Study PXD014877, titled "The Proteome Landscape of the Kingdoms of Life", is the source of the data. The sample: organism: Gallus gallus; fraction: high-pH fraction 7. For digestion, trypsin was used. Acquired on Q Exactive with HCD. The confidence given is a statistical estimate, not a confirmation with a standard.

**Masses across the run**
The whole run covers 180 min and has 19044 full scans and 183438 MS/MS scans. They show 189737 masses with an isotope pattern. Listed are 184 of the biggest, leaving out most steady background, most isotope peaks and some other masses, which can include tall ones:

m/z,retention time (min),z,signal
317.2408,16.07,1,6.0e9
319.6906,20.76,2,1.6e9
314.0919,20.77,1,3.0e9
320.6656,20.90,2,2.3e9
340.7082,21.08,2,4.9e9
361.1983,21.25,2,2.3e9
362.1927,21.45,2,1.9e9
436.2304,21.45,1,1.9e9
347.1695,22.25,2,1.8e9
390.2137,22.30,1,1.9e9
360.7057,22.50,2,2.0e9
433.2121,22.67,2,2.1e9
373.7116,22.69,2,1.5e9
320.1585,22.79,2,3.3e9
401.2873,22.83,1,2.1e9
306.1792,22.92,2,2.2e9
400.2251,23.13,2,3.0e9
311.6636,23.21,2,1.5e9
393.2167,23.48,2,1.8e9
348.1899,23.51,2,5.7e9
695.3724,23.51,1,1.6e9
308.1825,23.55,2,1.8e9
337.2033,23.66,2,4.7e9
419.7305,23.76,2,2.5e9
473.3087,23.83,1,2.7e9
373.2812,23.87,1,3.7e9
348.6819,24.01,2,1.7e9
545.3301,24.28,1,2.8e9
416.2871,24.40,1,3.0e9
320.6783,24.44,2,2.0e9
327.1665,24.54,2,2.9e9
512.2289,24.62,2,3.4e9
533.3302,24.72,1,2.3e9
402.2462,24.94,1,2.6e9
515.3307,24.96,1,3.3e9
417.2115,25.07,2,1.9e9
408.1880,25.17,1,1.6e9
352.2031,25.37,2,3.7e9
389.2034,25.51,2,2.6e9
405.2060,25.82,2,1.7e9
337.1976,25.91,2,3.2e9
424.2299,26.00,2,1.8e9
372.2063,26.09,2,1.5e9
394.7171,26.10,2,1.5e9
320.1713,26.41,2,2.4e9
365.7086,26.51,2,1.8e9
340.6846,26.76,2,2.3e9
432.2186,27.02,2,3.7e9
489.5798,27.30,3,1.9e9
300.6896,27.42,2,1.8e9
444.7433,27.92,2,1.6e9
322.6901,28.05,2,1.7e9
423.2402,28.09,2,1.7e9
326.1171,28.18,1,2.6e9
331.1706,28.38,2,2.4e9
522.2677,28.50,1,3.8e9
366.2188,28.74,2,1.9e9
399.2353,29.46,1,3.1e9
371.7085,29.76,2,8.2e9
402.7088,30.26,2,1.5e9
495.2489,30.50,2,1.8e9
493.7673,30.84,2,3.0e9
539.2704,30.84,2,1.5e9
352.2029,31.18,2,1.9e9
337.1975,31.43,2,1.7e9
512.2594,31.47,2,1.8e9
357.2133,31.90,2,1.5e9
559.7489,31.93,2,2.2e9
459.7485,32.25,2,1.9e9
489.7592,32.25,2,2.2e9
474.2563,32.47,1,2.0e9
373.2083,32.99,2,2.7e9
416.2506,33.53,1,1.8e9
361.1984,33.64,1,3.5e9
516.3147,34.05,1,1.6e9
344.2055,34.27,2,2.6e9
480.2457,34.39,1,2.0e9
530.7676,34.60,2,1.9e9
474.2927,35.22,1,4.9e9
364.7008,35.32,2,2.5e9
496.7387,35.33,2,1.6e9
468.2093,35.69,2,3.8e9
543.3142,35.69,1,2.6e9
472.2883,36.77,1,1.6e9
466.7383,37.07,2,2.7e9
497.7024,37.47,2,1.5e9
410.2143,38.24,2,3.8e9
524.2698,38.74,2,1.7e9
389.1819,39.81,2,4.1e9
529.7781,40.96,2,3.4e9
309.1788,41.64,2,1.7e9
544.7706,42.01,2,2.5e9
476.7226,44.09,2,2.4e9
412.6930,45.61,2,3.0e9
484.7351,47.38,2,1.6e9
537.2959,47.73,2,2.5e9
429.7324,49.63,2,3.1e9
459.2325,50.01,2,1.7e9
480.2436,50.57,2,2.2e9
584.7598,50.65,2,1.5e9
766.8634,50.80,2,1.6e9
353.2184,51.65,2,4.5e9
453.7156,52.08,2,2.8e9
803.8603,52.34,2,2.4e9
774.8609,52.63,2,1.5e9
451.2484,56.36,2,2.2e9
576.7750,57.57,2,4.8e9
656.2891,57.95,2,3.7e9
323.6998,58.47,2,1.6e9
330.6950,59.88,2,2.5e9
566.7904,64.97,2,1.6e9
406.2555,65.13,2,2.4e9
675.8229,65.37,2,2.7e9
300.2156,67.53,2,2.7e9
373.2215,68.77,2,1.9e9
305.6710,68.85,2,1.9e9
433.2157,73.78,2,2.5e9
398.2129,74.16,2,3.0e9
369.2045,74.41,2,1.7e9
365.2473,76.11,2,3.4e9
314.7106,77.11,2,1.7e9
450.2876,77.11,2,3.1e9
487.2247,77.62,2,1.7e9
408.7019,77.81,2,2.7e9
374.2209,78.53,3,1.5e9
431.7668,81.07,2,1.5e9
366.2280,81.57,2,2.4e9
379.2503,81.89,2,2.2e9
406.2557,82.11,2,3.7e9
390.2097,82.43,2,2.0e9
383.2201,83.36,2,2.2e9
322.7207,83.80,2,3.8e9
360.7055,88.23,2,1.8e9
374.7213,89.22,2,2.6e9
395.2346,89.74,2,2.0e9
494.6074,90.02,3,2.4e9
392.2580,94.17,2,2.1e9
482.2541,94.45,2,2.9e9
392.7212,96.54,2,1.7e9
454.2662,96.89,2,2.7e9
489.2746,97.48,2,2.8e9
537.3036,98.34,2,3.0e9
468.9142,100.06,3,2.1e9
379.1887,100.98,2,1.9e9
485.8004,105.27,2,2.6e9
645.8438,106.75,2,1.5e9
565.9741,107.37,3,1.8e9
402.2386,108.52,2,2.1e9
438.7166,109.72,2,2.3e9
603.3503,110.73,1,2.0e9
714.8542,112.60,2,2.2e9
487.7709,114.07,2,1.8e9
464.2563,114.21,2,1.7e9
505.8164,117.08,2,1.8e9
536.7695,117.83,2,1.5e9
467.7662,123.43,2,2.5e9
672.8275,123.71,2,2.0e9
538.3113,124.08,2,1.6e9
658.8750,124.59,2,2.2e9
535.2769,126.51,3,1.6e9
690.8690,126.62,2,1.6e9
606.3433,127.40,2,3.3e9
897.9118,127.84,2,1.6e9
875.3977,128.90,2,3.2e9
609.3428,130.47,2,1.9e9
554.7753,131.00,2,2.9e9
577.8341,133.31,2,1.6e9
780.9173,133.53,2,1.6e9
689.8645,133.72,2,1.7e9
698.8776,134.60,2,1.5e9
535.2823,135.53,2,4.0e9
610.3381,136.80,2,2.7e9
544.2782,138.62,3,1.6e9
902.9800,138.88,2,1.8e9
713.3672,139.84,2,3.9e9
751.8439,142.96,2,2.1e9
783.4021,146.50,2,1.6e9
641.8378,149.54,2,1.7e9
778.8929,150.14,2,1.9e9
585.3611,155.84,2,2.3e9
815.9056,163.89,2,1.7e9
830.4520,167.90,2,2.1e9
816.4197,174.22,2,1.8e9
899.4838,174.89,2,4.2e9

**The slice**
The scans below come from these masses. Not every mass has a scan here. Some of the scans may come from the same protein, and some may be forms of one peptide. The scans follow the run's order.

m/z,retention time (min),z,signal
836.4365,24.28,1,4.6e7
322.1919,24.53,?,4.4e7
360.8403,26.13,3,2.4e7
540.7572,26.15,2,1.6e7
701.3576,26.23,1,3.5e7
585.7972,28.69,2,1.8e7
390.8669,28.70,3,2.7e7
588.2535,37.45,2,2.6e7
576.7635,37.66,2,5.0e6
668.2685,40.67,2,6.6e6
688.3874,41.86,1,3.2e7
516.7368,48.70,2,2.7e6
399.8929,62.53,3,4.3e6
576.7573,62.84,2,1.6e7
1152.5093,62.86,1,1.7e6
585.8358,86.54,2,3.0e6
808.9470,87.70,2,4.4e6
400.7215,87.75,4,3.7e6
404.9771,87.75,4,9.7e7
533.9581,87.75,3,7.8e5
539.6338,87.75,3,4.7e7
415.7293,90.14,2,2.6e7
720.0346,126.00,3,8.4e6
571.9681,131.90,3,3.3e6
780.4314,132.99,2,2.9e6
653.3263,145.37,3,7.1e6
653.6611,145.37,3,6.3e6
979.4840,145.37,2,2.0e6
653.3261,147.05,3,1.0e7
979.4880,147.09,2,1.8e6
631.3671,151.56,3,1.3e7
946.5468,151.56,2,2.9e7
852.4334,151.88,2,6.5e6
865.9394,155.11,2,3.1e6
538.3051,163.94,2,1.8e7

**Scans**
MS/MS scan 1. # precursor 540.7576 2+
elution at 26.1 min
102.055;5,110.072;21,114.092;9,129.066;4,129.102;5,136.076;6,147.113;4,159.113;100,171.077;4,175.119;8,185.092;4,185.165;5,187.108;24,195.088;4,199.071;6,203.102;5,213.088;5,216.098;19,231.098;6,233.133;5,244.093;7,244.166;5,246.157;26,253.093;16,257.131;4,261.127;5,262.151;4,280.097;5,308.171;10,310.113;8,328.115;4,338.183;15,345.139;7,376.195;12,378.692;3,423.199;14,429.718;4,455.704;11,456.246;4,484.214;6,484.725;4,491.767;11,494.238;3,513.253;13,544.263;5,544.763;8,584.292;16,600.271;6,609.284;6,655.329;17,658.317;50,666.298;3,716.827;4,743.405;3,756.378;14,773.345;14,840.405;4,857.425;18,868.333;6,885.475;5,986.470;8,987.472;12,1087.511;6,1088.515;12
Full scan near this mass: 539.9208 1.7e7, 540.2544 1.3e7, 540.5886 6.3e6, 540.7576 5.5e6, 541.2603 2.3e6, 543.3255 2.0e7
Identified fragments: 102.055 = imm. E, 110.072 = imm. H, 175.119 = y1, 246.157 = y2, 308.171 = b3, 310.113 = int(GHD), 423.199 = b4, 455.704 = y8++, 484.214 = y9++, 658.317 = y6, 773.345 = y7
Possible sequences:
1. LGHDPAEDAR: 95%
From: RNA exonuclease 5 (REXO5, A0A8V0Z4K9)
Another precursor seems to contribute: SVTNETETTAAHNSR (3+, m/z 539.92): 187.108 = b2, 262.151 = y2, 376.195 = y3, 513.253 = y4, 584.292 = y5, 655.329 = y6, 756.378 = y7, 857.425 = y8, 986.470 = y9, 1087.511 = y10

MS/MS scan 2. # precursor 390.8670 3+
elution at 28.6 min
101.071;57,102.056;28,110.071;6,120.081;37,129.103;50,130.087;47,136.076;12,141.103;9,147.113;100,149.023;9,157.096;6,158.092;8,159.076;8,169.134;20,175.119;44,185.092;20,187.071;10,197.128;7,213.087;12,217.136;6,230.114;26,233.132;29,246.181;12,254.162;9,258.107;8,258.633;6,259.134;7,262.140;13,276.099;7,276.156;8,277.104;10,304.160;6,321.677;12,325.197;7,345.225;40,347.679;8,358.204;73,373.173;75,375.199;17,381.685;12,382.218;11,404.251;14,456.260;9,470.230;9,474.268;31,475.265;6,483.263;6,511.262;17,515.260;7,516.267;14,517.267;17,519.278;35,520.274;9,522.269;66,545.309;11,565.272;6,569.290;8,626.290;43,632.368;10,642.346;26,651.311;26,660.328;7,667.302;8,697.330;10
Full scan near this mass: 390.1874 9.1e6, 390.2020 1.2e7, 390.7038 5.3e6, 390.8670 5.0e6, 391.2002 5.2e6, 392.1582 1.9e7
Identified fragments: 102.056 = imm. E, 158.092 = y1-NH3, 175.119 = y1, 254.162 = b2, 325.197 = b3, 345.225 = y3, 382.218 = b4, 456.260 = y4-H2O, 474.268 = y4, 511.262 = b5, 545.309 = y5, 626.290 = b6, 660.328 = y6, 697.330 = b7
Possible sequences:
1. RPAGEDAEGLR: 99%
From: RNA exonuclease 5 (REXO5, A0A8V0Z4K9)

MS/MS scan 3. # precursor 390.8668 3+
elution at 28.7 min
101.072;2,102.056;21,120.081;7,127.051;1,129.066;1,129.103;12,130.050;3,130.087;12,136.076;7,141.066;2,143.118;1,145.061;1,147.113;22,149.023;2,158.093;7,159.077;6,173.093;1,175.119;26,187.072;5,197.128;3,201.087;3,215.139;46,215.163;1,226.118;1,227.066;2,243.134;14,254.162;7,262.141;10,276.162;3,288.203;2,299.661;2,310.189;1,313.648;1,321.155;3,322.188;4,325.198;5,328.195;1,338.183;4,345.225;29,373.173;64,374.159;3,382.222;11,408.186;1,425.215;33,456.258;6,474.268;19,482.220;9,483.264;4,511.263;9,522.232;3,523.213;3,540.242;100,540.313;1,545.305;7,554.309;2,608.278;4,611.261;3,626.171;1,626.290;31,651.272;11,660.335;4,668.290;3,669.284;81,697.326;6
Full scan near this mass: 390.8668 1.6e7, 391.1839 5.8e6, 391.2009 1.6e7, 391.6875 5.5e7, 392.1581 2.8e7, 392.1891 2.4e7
The same precursor as scan 2 and at about the same time. Shared peaks include that scan's b5, b6, b7, y1, y3, y4, y5 and y6.
Identified fragments: 102.056 = imm. E, 158.093 = y1-NH3, 175.119 = y1, 226.118 = int(PAG), 254.162 = b2, 288.203 = y2, 313.648 = b6++, 325.198 = b3, 328.195 = y3-NH3, 345.225 = y3, 382.222 = b4, 456.258 = y4-H2O, 474.268 = y4, 483.264 = a5, 511.263 = b5, 545.305 = y5, 608.278 = b6-H2O, 626.290 = b6, 660.335 = y6, 697.326 = b7
Possible sequences:
1. RPAGEDAEGLR: 99%
From: RNA exonuclease 5 (REXO5, A0A8V0Z4K9)

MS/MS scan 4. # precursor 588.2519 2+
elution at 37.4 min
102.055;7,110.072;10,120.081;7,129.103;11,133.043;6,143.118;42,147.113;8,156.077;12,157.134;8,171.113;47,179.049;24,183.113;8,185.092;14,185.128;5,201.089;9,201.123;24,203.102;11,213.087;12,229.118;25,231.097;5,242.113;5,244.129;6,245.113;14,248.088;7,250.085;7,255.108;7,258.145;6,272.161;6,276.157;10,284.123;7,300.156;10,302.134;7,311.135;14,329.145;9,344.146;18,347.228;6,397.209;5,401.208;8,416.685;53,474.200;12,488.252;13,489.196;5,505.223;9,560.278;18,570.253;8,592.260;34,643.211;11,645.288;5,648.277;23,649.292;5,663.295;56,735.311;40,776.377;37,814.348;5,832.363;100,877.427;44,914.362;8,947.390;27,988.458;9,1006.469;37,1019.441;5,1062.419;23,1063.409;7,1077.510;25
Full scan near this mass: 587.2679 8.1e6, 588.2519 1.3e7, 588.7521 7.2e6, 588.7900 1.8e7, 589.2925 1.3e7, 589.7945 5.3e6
Identified fragments: 102.055 = imm. E, 133.043 = imm. C(cam), 201.123 = a2, 229.118 = b2, 245.113 = y2, 344.146 = b3, 416.685 = y7++, 474.200 = y8++, 488.252 = y4, 648.277 = y5, 735.311 = y6, 814.348 = y7-H2O, 832.363 = y7, 914.362 = b8-NH3, 947.390 = y8, 1062.419 = y9
Possible sequences:
1. LDDPSC(+57.02)SRPE: 99%
From: Eukaryotic translation initiation factor 2 subunit 3 (EIF2S3, Q5ZMS3)

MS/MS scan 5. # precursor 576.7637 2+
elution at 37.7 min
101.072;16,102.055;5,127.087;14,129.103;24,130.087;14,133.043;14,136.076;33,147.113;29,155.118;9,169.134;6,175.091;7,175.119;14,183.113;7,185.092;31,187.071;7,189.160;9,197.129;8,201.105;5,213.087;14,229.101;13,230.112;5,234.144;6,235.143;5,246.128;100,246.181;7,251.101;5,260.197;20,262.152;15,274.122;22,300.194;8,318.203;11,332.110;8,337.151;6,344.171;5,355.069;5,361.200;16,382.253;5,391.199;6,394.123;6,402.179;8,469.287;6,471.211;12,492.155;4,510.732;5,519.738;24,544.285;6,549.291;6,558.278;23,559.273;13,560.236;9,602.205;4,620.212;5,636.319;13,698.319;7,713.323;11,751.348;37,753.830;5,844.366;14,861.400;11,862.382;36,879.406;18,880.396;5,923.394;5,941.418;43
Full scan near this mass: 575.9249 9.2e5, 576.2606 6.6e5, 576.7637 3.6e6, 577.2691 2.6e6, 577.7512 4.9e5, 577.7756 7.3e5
Identified fragments: 101.072 = imm. Q, 129.103 = y1-H2O, 130.087 = y1-NH3, 133.043 = a1, 147.113 = y1, 246.128 = a2, 260.197 = y2, 274.122 = b2, 402.179 = b3, 549.291 = y5, 636.319 = y6, 751.348 = y7, 861.400 = y8-H2O, 862.382 = y8-NH3, 879.406 = y8
Possible sequences:
1. C(+57.02)LQN(+0.98)SSSDIK: 99%
From: GCN1 activator of EIF2AK4 (GCN1, A0A8V0ZCN4)

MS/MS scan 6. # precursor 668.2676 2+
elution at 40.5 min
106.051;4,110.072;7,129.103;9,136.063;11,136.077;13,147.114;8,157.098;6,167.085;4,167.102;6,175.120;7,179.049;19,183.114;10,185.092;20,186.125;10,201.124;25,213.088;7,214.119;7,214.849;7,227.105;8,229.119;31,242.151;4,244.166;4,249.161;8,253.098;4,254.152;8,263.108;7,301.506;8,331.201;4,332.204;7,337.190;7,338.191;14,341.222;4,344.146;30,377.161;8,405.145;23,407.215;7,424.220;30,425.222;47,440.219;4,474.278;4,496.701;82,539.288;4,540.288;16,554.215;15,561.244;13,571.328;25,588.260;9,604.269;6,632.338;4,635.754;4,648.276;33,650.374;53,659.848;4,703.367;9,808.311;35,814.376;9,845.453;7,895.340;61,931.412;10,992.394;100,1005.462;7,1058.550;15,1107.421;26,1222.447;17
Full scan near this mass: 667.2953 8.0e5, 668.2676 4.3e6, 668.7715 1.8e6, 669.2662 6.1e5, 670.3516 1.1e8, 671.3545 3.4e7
Compared with scan 4, the neutral mass is about 160.03 Da heavier. Shared peaks include that scan's b2 and b3. Shifted by that mass: that scan's y2 to 405.145 (y3 here), y4 to 648.276 (y5 here), y5 to 808.311 (y6 here), y6 to 895.340 (y7 here), y7 to 992.394 (y8 here).
Identified fragments: 157.098 = int(PS-CO), 179.049 = y1, 185.092 = int(PS), 201.124 = a2, 213.088 = int(DP), 227.105 = int(PE), 229.119 = b2, 344.146 = b3, 405.145 = y3, 496.701 = y8++, 554.215 = y9++, 561.244 = y4, 588.260 = int(PSC(+57.02)SR), 648.276 = y5, 808.311 = y6, 895.340 = y7, 992.394 = y8, 1107.421 = y9, 1222.447 = y10
Possible sequences:
1. LDDPSC(+57.02)SRPEC(+57.02): 99%
From: Eukaryotic translation initiation factor 2 subunit 3 (EIF2S3, Q5ZMS3)

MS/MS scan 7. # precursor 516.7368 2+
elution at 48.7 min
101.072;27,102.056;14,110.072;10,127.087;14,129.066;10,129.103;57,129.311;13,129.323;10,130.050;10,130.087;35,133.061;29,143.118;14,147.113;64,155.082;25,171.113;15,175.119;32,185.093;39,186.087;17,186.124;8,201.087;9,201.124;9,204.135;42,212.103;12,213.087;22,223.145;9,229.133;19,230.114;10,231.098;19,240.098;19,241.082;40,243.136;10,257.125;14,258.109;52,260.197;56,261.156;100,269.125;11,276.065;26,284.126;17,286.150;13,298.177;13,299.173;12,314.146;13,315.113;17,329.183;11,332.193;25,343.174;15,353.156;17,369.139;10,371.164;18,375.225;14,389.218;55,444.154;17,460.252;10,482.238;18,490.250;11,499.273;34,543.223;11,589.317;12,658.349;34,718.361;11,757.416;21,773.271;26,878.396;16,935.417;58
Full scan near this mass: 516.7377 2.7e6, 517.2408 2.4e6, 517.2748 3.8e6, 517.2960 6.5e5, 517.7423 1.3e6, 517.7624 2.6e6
Identified fragments: 102.056 = imm. E, 127.087 = a2, 129.103 = y1-H2O, 130.087 = y1-NH3, 147.113 = y1, 155.082 = b2, 260.197 = y2, 315.113 = b3, 375.225 = y3, 444.154 = b4, 490.250 = y4, 543.223 = b5, 589.317 = y5, 718.361 = y6, 773.271 = b7, 878.396 = y7, 935.417 = y8
Possible sequences:
1. PGC(+57.02)EVDDLK: 99%
From: Eukaryotic translation initiation factor 2 subunit 3 (EIF2S3, Q5ZMS3) (or a close relative)

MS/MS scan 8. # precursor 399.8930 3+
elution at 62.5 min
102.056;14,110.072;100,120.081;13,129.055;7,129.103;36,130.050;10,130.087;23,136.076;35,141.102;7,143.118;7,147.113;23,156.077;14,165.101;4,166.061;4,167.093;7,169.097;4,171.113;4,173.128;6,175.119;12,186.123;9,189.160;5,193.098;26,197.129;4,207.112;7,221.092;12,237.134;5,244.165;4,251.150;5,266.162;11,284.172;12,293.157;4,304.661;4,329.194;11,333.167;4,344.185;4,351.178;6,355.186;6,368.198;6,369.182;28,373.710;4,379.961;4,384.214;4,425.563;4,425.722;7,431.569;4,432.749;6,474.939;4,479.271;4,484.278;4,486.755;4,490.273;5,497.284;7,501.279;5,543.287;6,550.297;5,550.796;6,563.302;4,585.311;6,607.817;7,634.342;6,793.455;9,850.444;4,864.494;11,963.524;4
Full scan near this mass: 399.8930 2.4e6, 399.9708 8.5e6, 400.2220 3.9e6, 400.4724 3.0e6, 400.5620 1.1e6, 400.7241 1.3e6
Identified fragments: 129.103 = y1-H2O, 130.087 = y1-NH3, 136.076 = imm. Y, 143.118 = a2, 147.113 = y1, 171.113 = b2, 432.749 = y7++, 793.455 = y6, 864.494 = y7
Possible sequences:
1. LGYANAK(+57.02)IYK: 35%
From: Eukaryotic translation initiation factor 2 subunit 3 (EIF2S3, Q5ZMS3) (or a close relative), if the peptide is right

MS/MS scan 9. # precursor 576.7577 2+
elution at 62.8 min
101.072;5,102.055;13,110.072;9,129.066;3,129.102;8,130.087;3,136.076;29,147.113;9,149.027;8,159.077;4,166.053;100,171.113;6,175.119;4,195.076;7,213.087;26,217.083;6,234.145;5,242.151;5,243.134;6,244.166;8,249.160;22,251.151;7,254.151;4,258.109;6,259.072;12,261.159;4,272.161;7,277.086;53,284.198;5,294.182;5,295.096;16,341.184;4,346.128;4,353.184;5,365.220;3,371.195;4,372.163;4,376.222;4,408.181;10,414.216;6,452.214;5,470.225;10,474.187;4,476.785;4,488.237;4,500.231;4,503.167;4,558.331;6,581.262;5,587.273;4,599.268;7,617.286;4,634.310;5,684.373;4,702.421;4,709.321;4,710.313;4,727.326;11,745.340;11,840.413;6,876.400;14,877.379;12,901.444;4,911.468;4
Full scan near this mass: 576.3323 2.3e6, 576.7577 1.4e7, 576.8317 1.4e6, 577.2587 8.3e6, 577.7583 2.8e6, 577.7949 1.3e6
Identified fragments: 101.072 = imm. Q, 102.055 = imm. E, 159.077 = int(GT), 166.053 = y1, 171.113 = b2, 217.083 = int(SE), 242.151 = int(QL), 243.134 = int(LE), 244.166 = a3, 254.151 = b3-H2O, 258.109 = int(EQ), 272.161 = b3, 277.086 = y2-H2O, 295.096 = y2, 341.184 = b4-H2O, 346.128 = int(SEE), 353.184 = int(EQL-H2O), 371.195 = int(EQL), 408.181 = y3, 470.225 = b5-H2O, 474.187 = int(SEEQ), 488.237 = b5, 599.268 = b6-H2O, 617.286 = b6, 727.326 = b7-H2O, 745.340 = b7, 840.413 = b8-H2O
Possible sequences:
1. LGTSEEQLEM(+15.99): 99%
From: GCN1 activator of EIF2AK4 (GCN1, A0A8V0ZCN4)

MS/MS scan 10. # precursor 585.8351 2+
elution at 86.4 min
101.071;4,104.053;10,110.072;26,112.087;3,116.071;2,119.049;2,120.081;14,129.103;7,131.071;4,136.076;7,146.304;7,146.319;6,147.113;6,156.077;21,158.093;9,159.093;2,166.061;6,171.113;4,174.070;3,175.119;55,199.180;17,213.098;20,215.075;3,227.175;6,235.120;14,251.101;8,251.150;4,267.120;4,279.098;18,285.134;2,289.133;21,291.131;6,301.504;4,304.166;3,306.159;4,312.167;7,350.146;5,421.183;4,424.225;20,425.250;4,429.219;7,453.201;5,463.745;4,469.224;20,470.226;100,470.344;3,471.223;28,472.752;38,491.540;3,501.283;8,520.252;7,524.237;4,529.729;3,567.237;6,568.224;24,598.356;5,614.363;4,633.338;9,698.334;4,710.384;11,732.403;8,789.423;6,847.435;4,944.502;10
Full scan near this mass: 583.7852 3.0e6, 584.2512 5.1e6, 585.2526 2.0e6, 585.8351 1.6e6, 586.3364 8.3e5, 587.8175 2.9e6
Identified fragments: 110.072 = imm. H, 156.077 = y1, 199.180 = a2, 213.098 = y2, 227.175 = b2, 312.167 = y3, 350.146 = int(PHD), 421.183 = int(PHDA), 424.225 = y8++, 425.250 = y4, 463.745 = y9-H2O++, 472.752 = y9++, 520.252 = int(PHDAV), 633.338 = int(PHDAVL), 710.384 = y7, 847.435 = y8, 944.502 = y9
Possible sequences:
1. ILPHDAVLVGH: 99%
From: RNA exonuclease 5 (REXO5, A0A8V0Z4K9)

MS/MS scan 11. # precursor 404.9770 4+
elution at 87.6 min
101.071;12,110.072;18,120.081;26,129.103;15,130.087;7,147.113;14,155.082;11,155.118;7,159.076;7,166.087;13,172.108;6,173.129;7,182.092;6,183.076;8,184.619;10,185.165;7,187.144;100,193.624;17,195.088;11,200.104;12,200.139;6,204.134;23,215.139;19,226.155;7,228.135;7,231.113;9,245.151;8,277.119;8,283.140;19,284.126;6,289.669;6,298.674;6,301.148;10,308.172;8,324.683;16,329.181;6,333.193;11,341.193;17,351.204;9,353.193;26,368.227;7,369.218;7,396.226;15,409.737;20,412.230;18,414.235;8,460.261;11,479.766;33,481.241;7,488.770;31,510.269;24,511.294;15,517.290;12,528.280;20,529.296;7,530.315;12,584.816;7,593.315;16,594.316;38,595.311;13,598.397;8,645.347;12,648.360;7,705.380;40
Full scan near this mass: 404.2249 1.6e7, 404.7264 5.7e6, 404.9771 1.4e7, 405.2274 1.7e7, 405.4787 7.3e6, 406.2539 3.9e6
Identified fragments: 101.071 = a1, 110.072 = imm. H, 129.103 = y1-H2O, 130.087 = y1-NH3, 147.113 = y1, 159.076 = int(GT), 172.108 = a2, 182.092 = b2-H2O, 183.076 = b2-NH3, 187.144 = int(TI-CO), 195.088 = int(GH), 200.104 = b2, 200.139 = int(IN-CO), 204.134 = y2, 215.139 = int(TI), 228.135 = int(IN), 283.140 = b3-H2O, 284.126 = b3-NH3, 301.148 = b3, 308.172 = int(IGH), 324.683 = y6++, 329.181 = int(TIN), 341.193 = y3, 353.193 = y7++, 396.226 = b4-H2O, 409.737 = y8++, 412.230 = y4, 414.235 = b4, 460.261 = y9++, 479.766 = y10-H2O++, 488.770 = y10++, 510.269 = b5-H2O, 511.294 = y5, 528.280 = b5, 648.360 = y6, 705.380 = y7
Possible sequences:
1. QATINIGTIGHVAHGK: 99%
From: Eukaryotic translation initiation factor 2 subunit 3 (EIF2S3, Q5ZMS3) (or a close relative)

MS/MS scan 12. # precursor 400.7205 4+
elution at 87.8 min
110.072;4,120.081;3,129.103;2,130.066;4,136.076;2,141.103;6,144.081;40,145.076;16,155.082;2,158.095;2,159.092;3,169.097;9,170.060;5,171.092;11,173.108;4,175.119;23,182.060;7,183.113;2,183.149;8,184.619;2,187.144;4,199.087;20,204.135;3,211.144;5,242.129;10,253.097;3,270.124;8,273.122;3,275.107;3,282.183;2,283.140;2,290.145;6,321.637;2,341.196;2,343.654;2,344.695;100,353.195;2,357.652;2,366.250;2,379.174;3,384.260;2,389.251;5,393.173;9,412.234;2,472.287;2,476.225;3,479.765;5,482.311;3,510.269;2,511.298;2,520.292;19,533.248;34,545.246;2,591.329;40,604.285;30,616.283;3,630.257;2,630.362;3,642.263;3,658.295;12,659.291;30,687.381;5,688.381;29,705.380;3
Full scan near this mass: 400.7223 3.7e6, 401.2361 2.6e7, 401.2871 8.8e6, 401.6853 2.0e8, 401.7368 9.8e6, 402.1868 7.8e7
Compared with scan 11, this peptide measures about 17.03 Da lighter. Recurring here: scan 11's y2, y3, y4, y5, y7 and y7++.
Identified fragments: 110.072 = imm. H, 129.103 = y1-H2O, 155.082 = a2, 204.135 = y2, 341.196 = y3, 353.195 = y7++, 412.234 = y4, 479.765 = y10-H2O++, 511.298 = y5, 705.380 = y7
Possible sequences:
1. (-17.03)-QATINIGTIGHVAHGK: 90%
From: Eukaryotic translation initiation factor 2 subunit 3 (EIF2S3, Q5ZMS3) (or a close relative)

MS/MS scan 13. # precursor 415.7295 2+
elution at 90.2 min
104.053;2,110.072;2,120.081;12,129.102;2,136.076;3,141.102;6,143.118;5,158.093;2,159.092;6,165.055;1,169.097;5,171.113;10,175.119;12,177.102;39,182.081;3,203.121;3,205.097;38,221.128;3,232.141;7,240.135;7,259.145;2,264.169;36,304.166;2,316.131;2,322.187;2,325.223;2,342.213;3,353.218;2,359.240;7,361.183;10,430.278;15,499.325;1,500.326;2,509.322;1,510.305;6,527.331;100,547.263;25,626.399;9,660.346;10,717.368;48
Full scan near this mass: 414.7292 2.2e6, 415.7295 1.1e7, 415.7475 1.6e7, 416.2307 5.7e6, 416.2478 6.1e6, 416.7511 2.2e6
Identified fragments: 143.118 = a2, 158.093 = y1-NH3, 159.092 = imm. W, 171.113 = b2, 175.119 = y1, 304.166 = y2, 361.183 = y3, 547.263 = y4, 660.346 = y5, 717.368 = y6
Possible sequences:
1. LGLWGER: 95%
From: Protein strawberry notch homolog (let-765, O01737, Caenorhabditis elegans)

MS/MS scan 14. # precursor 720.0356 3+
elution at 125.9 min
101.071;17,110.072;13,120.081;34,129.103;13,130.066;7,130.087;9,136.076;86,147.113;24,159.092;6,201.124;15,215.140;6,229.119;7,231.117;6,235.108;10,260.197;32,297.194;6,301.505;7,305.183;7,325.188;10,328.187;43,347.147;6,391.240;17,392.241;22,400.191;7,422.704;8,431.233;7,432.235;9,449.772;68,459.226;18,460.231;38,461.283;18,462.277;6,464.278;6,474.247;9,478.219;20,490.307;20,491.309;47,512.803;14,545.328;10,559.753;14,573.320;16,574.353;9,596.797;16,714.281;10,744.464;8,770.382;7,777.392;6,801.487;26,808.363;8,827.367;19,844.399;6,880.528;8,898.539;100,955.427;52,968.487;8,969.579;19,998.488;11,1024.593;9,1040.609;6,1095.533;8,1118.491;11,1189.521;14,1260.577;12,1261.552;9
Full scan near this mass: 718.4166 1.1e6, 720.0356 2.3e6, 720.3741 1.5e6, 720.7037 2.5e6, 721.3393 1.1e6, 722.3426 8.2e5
Identified fragments: 101.071 = imm. Q, 110.072 = imm. H, 120.081 = imm. F, 129.103 = y1-H2O, 130.087 = y1-NH3, 136.076 = imm. Y, 147.113 = y1, 201.124 = int(DL-CO), 229.119 = int(DL), 235.108 = int(YA), 305.183 = y3, 325.188 = int(PGGL), 392.241 = y9-H2O++, 449.772 = y10++, 478.219 = b8++, 559.753 = b9++, 574.353 = y6, 714.281 = b6, 744.464 = y8, 801.487 = y9, 827.367 = b7, 880.528 = y10-H2O, 898.539 = y10, 955.427 = b8, 969.579 = y11, 1040.609 = y12, 1118.491 = b9, 1189.521 = b10, 1260.577 = b11
Possible sequences:
1. FAEHNDLQYAAPGGLIGVGTK: 99%
From: Eukaryotic translation initiation factor 2 subunit 3 (EIF2S3, Q5ZMS3) (or a close relative)

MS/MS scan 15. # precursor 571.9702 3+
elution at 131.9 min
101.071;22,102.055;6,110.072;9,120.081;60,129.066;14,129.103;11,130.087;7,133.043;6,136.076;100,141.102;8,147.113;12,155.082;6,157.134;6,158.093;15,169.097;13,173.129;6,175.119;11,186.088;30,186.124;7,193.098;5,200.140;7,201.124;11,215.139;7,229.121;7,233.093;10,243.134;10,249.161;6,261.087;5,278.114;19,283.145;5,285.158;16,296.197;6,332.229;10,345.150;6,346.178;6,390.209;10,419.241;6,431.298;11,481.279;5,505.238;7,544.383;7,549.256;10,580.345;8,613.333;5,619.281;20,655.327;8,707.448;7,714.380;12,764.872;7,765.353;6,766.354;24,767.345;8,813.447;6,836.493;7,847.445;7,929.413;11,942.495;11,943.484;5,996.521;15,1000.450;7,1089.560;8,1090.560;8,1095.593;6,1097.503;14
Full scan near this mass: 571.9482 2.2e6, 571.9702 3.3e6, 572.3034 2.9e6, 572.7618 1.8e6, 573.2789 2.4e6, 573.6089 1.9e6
Identified fragments: 102.055 = imm. E, 129.103 = y1-H2O, 130.087 = y1-NH3, 133.043 = imm. C(cam), 136.076 = imm. Y, 147.113 = y1, 261.087 = b2-NH3, 278.114 = b2, 332.229 = y2, 431.298 = y3, 544.383 = y4, 707.448 = y5, 836.493 = y6, 996.521 = y7, 1095.593 = y8
Possible sequences:
1. YNIEVVC(+57.02)EYIVK(+57.02)K: 90%
From: a variant or close relative of Eukaryotic translation initiation factor 2 subunit 3 (EIF2S3, Q5ZMS3)

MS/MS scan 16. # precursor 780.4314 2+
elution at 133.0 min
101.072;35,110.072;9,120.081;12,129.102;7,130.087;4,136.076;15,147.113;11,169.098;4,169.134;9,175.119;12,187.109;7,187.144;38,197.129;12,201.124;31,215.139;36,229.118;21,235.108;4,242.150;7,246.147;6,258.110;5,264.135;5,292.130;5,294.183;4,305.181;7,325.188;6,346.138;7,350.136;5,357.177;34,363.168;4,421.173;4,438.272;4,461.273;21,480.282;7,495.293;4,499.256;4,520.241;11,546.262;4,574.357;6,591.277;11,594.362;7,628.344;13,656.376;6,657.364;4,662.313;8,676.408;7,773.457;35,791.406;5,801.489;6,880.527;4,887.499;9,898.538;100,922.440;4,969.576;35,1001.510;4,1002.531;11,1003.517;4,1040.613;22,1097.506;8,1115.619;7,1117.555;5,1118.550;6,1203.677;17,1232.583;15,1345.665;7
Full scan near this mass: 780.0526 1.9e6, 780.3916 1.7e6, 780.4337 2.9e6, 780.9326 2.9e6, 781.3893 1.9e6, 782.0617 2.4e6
Relative to scan 14, this peptide measures about 598.24 Da lighter. Recurring here: that scan's y1, y3, y6, y9, y10, y11 and y12. Shifted by that mass: scan 14's b9 to 520.241 (b4 here), b10 to 591.277 (b5 here).
Identified fragments: 101.072 = imm. Q, 129.102 = y1-H2O, 130.087 = y1-NH3, 136.076 = imm. Y, 147.113 = y1, 169.098 = int(AP), 201.124 = a2, 229.118 = b2, 235.108 = int(YA), 242.150 = int(LQ), 264.135 = int(QY-CO), 292.130 = int(QY), 305.181 = y3, 325.188 = int(PGGL), 357.177 = b3, 363.168 = int(QYA), 438.272 = int(PGGLI), 461.273 = y5, 495.293 = int(PGGLIG), 520.241 = b4, 574.357 = y6, 591.277 = b5, 657.364 = y14-H2O++, 662.313 = b6, 801.489 = y9, 880.527 = y10-H2O, 898.538 = y10, 969.576 = y11, 1040.613 = y12, 1203.677 = y13
Possible sequences:
1. DLQYAAPGGLIGVGTK: 90%
From: Eukaryotic translation initiation factor 2 subunit 3 (EIF2S3, Q5ZMS3) (or a close relative)

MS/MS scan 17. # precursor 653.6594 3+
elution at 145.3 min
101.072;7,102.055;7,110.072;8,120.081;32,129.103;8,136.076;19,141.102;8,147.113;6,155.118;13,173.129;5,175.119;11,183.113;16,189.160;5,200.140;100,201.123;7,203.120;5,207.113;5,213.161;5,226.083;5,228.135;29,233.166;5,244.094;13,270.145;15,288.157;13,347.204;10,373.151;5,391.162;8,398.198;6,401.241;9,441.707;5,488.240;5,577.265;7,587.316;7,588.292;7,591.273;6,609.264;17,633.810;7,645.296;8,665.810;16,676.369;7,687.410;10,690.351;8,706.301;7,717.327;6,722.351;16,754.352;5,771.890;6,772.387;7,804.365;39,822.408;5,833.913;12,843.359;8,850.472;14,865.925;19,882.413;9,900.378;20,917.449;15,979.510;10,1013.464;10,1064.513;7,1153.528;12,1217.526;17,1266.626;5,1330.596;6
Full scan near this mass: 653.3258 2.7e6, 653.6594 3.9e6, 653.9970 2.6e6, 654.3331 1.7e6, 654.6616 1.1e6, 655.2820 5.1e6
Identified fragments: 102.055 = imm. E, 110.072 = imm. H, 173.129 = int(IS-CO), 175.119 = y1, 183.113 = int(IS-H2O), 200.140 = a2, 201.123 = int(IS), 213.161 = int(VL), 228.135 = b2, 270.145 = int(STV-H2O), 288.157 = int(STV), 347.204 = y3, 401.241 = int(ISTV), 577.265 = y11-CH4SO++, 591.273 = y5, 609.264 = y11++, 633.810 = y12-CH4SO++, 665.810 = y12++, 690.351 = y13-CH4SO++, 706.301 = y6, 722.351 = y13++, 771.890 = y14++, 772.387 = y14++ isotope, 822.408 = y15++, 843.359 = y7, 865.925 = y16++, 900.378 = y8, 1013.464 = y9, 1153.528 = y11-CH4SO, 1217.526 = y11, 1330.596 = y12
Possible sequences:
1. NISTVLLGM(+15.99)LGHDEDATR via the M+1 peak: 99%
From: GCN1 activator of EIF2AK4 (GCN1, A0A8V0ZCN4)

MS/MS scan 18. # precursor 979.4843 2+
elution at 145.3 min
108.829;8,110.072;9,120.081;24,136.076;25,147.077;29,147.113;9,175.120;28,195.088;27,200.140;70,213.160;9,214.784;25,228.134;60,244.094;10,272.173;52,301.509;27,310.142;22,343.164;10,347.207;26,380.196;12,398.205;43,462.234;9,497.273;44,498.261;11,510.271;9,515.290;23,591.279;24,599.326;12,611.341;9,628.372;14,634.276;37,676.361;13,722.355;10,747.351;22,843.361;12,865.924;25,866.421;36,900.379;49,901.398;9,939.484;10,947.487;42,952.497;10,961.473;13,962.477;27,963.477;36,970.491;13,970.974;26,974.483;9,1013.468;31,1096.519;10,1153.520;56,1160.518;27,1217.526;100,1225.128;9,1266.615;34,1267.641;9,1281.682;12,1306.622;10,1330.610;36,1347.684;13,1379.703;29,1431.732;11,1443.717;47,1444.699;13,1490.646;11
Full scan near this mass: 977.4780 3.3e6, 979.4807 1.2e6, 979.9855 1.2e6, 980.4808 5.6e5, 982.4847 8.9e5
Identified fragments: 110.072 = imm. H, 175.120 = y1, 195.088 = int(GH), 200.140 = a2, 213.160 = int(VL), 228.134 = b2, 347.207 = y3, 398.205 = b4-H2O, 462.234 = y4, 497.273 = b5-H2O, 498.261 = b5-NH3, 515.290 = b5, 591.279 = y5, 611.341 = b6-NH3, 628.372 = b6, 722.355 = y13++, 843.361 = y7, 865.924 = y16++, 866.421 = y16++ isotope, 900.379 = y8, 947.487 = precursor-CH4SO++, 970.491 = precursor-H2O++, 970.974 = precursor-NH3++, 1013.468 = y9, 1160.518 = y10, 1217.526 = y11, 1266.615 = y12-CH4SO, 1330.610 = y12, 1379.703 = y13-CH4SO, 1443.717 = y13
Possible sequences:
1. NISTVLLGM(+15.99)LGHDEDATR: 99%
From: GCN1 activator of EIF2AK4 (GCN1, A0A8V0ZCN4)

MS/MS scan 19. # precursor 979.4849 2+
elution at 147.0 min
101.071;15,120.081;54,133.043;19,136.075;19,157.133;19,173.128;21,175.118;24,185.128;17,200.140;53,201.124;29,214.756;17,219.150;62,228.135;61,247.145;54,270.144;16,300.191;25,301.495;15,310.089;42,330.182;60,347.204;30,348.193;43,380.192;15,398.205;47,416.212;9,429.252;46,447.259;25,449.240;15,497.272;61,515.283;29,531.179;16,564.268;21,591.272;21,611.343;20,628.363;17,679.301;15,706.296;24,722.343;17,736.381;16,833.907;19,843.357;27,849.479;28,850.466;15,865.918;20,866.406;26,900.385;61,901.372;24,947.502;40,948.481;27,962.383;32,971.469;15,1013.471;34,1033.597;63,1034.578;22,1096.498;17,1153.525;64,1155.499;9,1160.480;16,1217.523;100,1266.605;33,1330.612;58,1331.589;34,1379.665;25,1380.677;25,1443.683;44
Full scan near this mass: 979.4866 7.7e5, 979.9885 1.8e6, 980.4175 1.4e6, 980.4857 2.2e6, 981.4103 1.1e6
Same precursor as scan 18, but 2 min later. Recurring here: that scan's y5, y7, y8, y9, y11, y12, y13++ and y16++.
Identified fragments: 173.128 = int(IS-CO), 175.118 = y1, 200.140 = a2, 201.124 = int(IS), 228.135 = b2, 330.182 = y3-NH3, 347.204 = y3, 398.205 = b4-H2O, 416.212 = b4, 497.272 = b5-H2O, 515.283 = b5, 591.272 = y5, 611.343 = b6-NH3, 628.363 = b6, 706.296 = y6, 722.343 = y13++, 843.357 = y7, 865.918 = y16++, 900.385 = y8, 1013.471 = y9, 1096.498 = y10-CH4SO, 1153.525 = y11-CH4SO, 1160.480 = y10, 1217.523 = y11, 1266.605 = y12-CH4SO, 1330.612 = y12, 1443.683 = y13
Possible sequences:
1. NISTVLLGM(+15.99)LGHDEDATR: 99%
From: GCN1 activator of EIF2AK4 (GCN1, A0A8V0ZCN4)

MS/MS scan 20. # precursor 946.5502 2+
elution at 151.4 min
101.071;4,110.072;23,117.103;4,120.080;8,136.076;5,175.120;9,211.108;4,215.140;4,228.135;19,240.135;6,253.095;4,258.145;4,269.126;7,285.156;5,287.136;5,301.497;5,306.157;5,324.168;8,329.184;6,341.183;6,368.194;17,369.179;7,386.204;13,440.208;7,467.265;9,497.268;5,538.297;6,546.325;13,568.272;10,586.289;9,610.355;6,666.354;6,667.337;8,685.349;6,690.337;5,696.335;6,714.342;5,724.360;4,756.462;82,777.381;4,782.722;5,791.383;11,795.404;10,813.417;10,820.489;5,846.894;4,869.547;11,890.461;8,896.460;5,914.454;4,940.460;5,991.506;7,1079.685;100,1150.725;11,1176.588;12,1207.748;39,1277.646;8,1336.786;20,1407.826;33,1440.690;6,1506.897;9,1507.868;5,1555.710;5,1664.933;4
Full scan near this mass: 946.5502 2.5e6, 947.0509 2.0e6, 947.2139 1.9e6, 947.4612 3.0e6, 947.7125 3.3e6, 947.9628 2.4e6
Identified fragments: 101.071 = imm. Q, 211.108 = b2-NH3, 228.135 = b2, 240.135 = int(GTV-H2O), 258.145 = int(GTV), 269.126 = int(QGT-H2O), 285.156 = b3, 287.136 = int(QGT), 329.184 = int(GTVA), 368.194 = b4-H2O, 369.179 = b4-NH3, 386.204 = b4, 467.265 = b5-H2O, 538.297 = b6-H2O, 546.325 = y5, 610.355 = int(PISAQL), 667.337 = b7-H2O, 685.349 = b7, 724.360 = b8-H2O, 756.462 = y7, 795.404 = b9-H2O, 813.417 = b9, 869.547 = y8, 1079.685 = y10, 1150.725 = y11, 1207.748 = y12, 1336.786 = y13, 1407.826 = y14, 1506.897 = y15
Possible sequences:
1. VQGTVAEGAPIIPISAQLK: 99%
From: Eukaryotic translation initiation factor 2 subunit 3 (EIF2S3, Q5ZMS3) (or a close relative)

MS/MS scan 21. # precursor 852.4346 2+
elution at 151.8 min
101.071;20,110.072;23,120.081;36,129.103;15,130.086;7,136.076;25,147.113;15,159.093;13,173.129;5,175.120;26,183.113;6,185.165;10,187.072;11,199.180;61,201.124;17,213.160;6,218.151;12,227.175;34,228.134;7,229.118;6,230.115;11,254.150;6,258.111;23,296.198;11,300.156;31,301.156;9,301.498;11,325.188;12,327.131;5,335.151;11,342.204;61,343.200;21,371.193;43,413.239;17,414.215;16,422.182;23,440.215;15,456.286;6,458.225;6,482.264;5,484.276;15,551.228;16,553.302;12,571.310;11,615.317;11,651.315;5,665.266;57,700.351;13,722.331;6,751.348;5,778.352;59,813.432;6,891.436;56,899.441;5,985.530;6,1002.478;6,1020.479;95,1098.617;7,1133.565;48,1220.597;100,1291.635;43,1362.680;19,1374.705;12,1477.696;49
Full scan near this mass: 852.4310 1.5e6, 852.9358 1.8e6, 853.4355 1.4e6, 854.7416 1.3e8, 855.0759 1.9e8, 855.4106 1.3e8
Identified fragments: 173.129 = int(SL-CO), 175.120 = y1, 183.113 = int(SL-H2O), 187.072 = int(DA), 199.180 = a2, 201.124 = int(SL), 227.175 = b2, 228.134 = int(LN), 229.118 = int(LD), 230.115 = int(AAS), 258.111 = int(DAA), 300.156 = int(LDA), 335.151 = y2, 342.204 = b3, 343.200 = int(AASL), 371.193 = int(LDAA), 413.239 = b4, 422.182 = y3, 456.286 = a5, 484.276 = b5, 551.228 = y4, 553.302 = b6-H2O, 571.310 = b6, 665.266 = y5, 778.352 = y6, 813.432 = b8, 891.436 = y7, 1002.478 = y8-H2O, 1020.479 = y8, 1133.565 = y9, 1220.597 = y10, 1291.635 = y11, 1362.680 = y12, 1477.696 = y13
Possible sequences:
1. ILDAASLELLNESC(+57.02)R: 99%
From: GCN1 activator of EIF2AK4 (GCN1, A0A8V0ZCN4)

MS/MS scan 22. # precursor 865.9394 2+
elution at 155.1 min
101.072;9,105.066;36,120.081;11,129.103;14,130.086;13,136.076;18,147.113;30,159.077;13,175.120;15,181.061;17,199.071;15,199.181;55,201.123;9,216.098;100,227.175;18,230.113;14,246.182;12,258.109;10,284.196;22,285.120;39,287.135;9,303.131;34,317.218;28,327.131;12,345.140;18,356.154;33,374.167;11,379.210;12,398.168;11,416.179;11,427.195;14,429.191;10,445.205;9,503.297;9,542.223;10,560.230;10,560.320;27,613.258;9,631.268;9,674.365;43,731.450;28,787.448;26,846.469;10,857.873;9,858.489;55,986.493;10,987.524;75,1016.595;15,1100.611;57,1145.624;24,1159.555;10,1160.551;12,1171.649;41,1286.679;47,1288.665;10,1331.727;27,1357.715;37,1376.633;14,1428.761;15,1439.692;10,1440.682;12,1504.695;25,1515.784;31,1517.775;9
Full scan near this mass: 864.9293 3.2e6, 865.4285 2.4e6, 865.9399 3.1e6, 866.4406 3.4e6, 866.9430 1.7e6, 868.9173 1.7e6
Identified fragments: 101.072 = imm. Q, 129.103 = y1-H2O, 130.086 = y1-NH3, 147.113 = y1, 159.077 = int(SA), 199.071 = b2-NH3, 216.098 = b2, 230.113 = int(SAA), 246.182 = y2, 258.109 = int(AAD), 285.120 = b3-H2O, 287.135 = int(QSA), 303.131 = b3, 317.218 = y3, 345.140 = int(SAAD), 356.154 = b4-H2O, 374.167 = b4, 427.195 = b5-H2O, 429.191 = int(NGWA), 445.205 = b5, 503.297 = y4, 542.223 = b6-H2O, 560.230 = b6, 560.320 = y5, 613.258 = b7-H2O, 631.268 = b7, 674.365 = y6, 787.448 = y7, 858.489 = y8, 987.524 = y9, 1100.611 = y10, 1171.649 = y11, 1286.679 = y12, 1357.715 = y13, 1428.761 = y14, 1515.784 = y15
Possible sequences:
1. SQSAADALEAINGWAVK: 99%
From: RNA exonuclease 5 (REXO5, A0A8V0Z4K9)

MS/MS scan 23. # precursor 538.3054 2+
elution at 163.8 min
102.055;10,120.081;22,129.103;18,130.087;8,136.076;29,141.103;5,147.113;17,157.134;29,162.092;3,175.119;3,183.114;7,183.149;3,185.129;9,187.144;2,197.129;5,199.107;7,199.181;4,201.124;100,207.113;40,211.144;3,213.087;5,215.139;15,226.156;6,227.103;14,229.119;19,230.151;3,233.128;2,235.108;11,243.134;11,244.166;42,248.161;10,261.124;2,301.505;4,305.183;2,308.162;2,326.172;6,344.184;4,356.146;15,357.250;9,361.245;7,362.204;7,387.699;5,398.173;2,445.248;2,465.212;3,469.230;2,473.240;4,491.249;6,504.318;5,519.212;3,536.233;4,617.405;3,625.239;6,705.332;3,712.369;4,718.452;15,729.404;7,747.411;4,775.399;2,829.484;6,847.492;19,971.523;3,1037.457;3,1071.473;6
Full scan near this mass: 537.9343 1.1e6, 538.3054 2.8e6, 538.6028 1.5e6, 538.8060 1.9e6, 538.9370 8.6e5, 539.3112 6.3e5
Identified fragments: 102.055 = imm. E, 120.081 = imm. F, 129.103 = y1-H2O, 130.087 = y1-NH3, 147.113 = y1, 183.149 = int(LP-CO), 187.144 = int(TL-CO), 197.129 = int(TL-H2O), 201.124 = a2, 211.144 = int(LP), 215.139 = int(TL), 226.156 = y2-H2O, 229.119 = b2, 243.134 = int(LE), 244.166 = y2, 326.172 = int(LET-H2O), 344.184 = int(LET), 357.250 = y3, 491.249 = int(ETLF), 504.318 = y4, 617.405 = y5, 718.452 = y6, 829.484 = y7-H2O, 847.492 = y7
Possible sequences:
1. DLETLFLPK: 99%
From: RNA exonuclease 5 (REXO5, A0A8V0Z4K9)

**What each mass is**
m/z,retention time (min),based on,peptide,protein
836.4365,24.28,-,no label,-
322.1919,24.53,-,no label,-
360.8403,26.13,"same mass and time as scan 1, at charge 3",LGHDPAEDAR,REXO5
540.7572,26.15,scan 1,LGHDPAEDAR,REXO5
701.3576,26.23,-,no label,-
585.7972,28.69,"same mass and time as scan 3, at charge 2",RPAGEDAEGLR,REXO5
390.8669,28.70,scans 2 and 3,RPAGEDAEGLR,REXO5
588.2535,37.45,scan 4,LDDPSC(+57.02)SRPE,EIF2S3
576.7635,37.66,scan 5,C(+57.02)LQN(+0.98)SSSDIK,GCN1
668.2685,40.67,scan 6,LDDPSC(+57.02)SRPEC(+57.02),EIF2S3
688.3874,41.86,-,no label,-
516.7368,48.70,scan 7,PGC(+57.02)EVDDLK,EIF2S3 (or a close relative)
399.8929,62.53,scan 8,LGYANAK(+57.02)IYK (only a guess),"EIF2S3 (or a close relative), if the peptide is right"
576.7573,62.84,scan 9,LGTSEEQLEM(+15.99),GCN1
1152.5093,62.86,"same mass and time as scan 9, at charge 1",LGTSEEQLEM(+15.99),GCN1
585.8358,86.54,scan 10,ILPHDAVLVGH,REXO5
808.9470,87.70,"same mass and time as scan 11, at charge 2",QATINIGTIGHVAHGK,EIF2S3 (or a close relative)
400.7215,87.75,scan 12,(-17.03)-QATINIGTIGHVAHGK,EIF2S3 (or a close relative)
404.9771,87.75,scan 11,QATINIGTIGHVAHGK,EIF2S3 (or a close relative)
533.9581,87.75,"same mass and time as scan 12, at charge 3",(-17.03)-QATINIGTIGHVAHGK,EIF2S3 (or a close relative)
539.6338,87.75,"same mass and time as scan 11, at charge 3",QATINIGTIGHVAHGK,EIF2S3 (or a close relative)
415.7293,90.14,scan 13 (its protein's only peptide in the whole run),LGLWGER,let-765 (rests on one peptide)
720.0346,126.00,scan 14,FAEHNDLQYAAPGGLIGVGTK,EIF2S3 (or a close relative)
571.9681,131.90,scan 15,YNIEVVC(+57.02)EYIVK(+57.02)K,a variant or close relative of EIF2S3
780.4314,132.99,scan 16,DLQYAAPGGLIGVGTK,EIF2S3 (or a close relative)
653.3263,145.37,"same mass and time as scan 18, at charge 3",NISTVLLGM(+15.99)LGHDEDATR,GCN1
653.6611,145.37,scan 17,NISTVLLGM(+15.99)LGHDEDATR via the M+1 peak,GCN1
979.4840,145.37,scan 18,NISTVLLGM(+15.99)LGHDEDATR,GCN1
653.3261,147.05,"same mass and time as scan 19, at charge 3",NISTVLLGM(+15.99)LGHDEDATR,GCN1
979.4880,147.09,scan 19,NISTVLLGM(+15.99)LGHDEDATR,GCN1
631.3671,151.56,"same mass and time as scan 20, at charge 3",VQGTVAEGAPIIPISAQLK,EIF2S3 (or a close relative)
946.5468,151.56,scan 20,VQGTVAEGAPIIPISAQLK,EIF2S3 (or a close relative)
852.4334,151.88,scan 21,ILDAASLELLNESC(+57.02)R,GCN1
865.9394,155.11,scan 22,SQSAADALEAINGWAVK,REXO5
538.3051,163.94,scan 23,DLETLFLPK,REXO5

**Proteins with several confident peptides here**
- Scans 1, 2, 3, 10, 22 and 23: 5 peptides of RNA exonuclease 5 (REXO5, A0A8V0Z4K9). These scans cover residues 13-23, 294-304, 355-364, 628-636 and 654-670 of its 773 residues.
- Scans 4, 6, 7, 11, 12, 14, 15, 16 and 20: 8 peptides of Eukaryotic translation initiation factor 2 subunit 3 (EIF2S3, Q5ZMS3) or of its close relatives. Scan 8 may belong here too.
- Scans 5, 9, 17, 18, 19 and 21: 4 peptides of GCN1 activator of EIF2AK4 (GCN1, A0A8V0ZCN4). These scans cover residues 2124-2133, 2426-2443, 2557-2566 and 2634-2648 of its 2670 residues.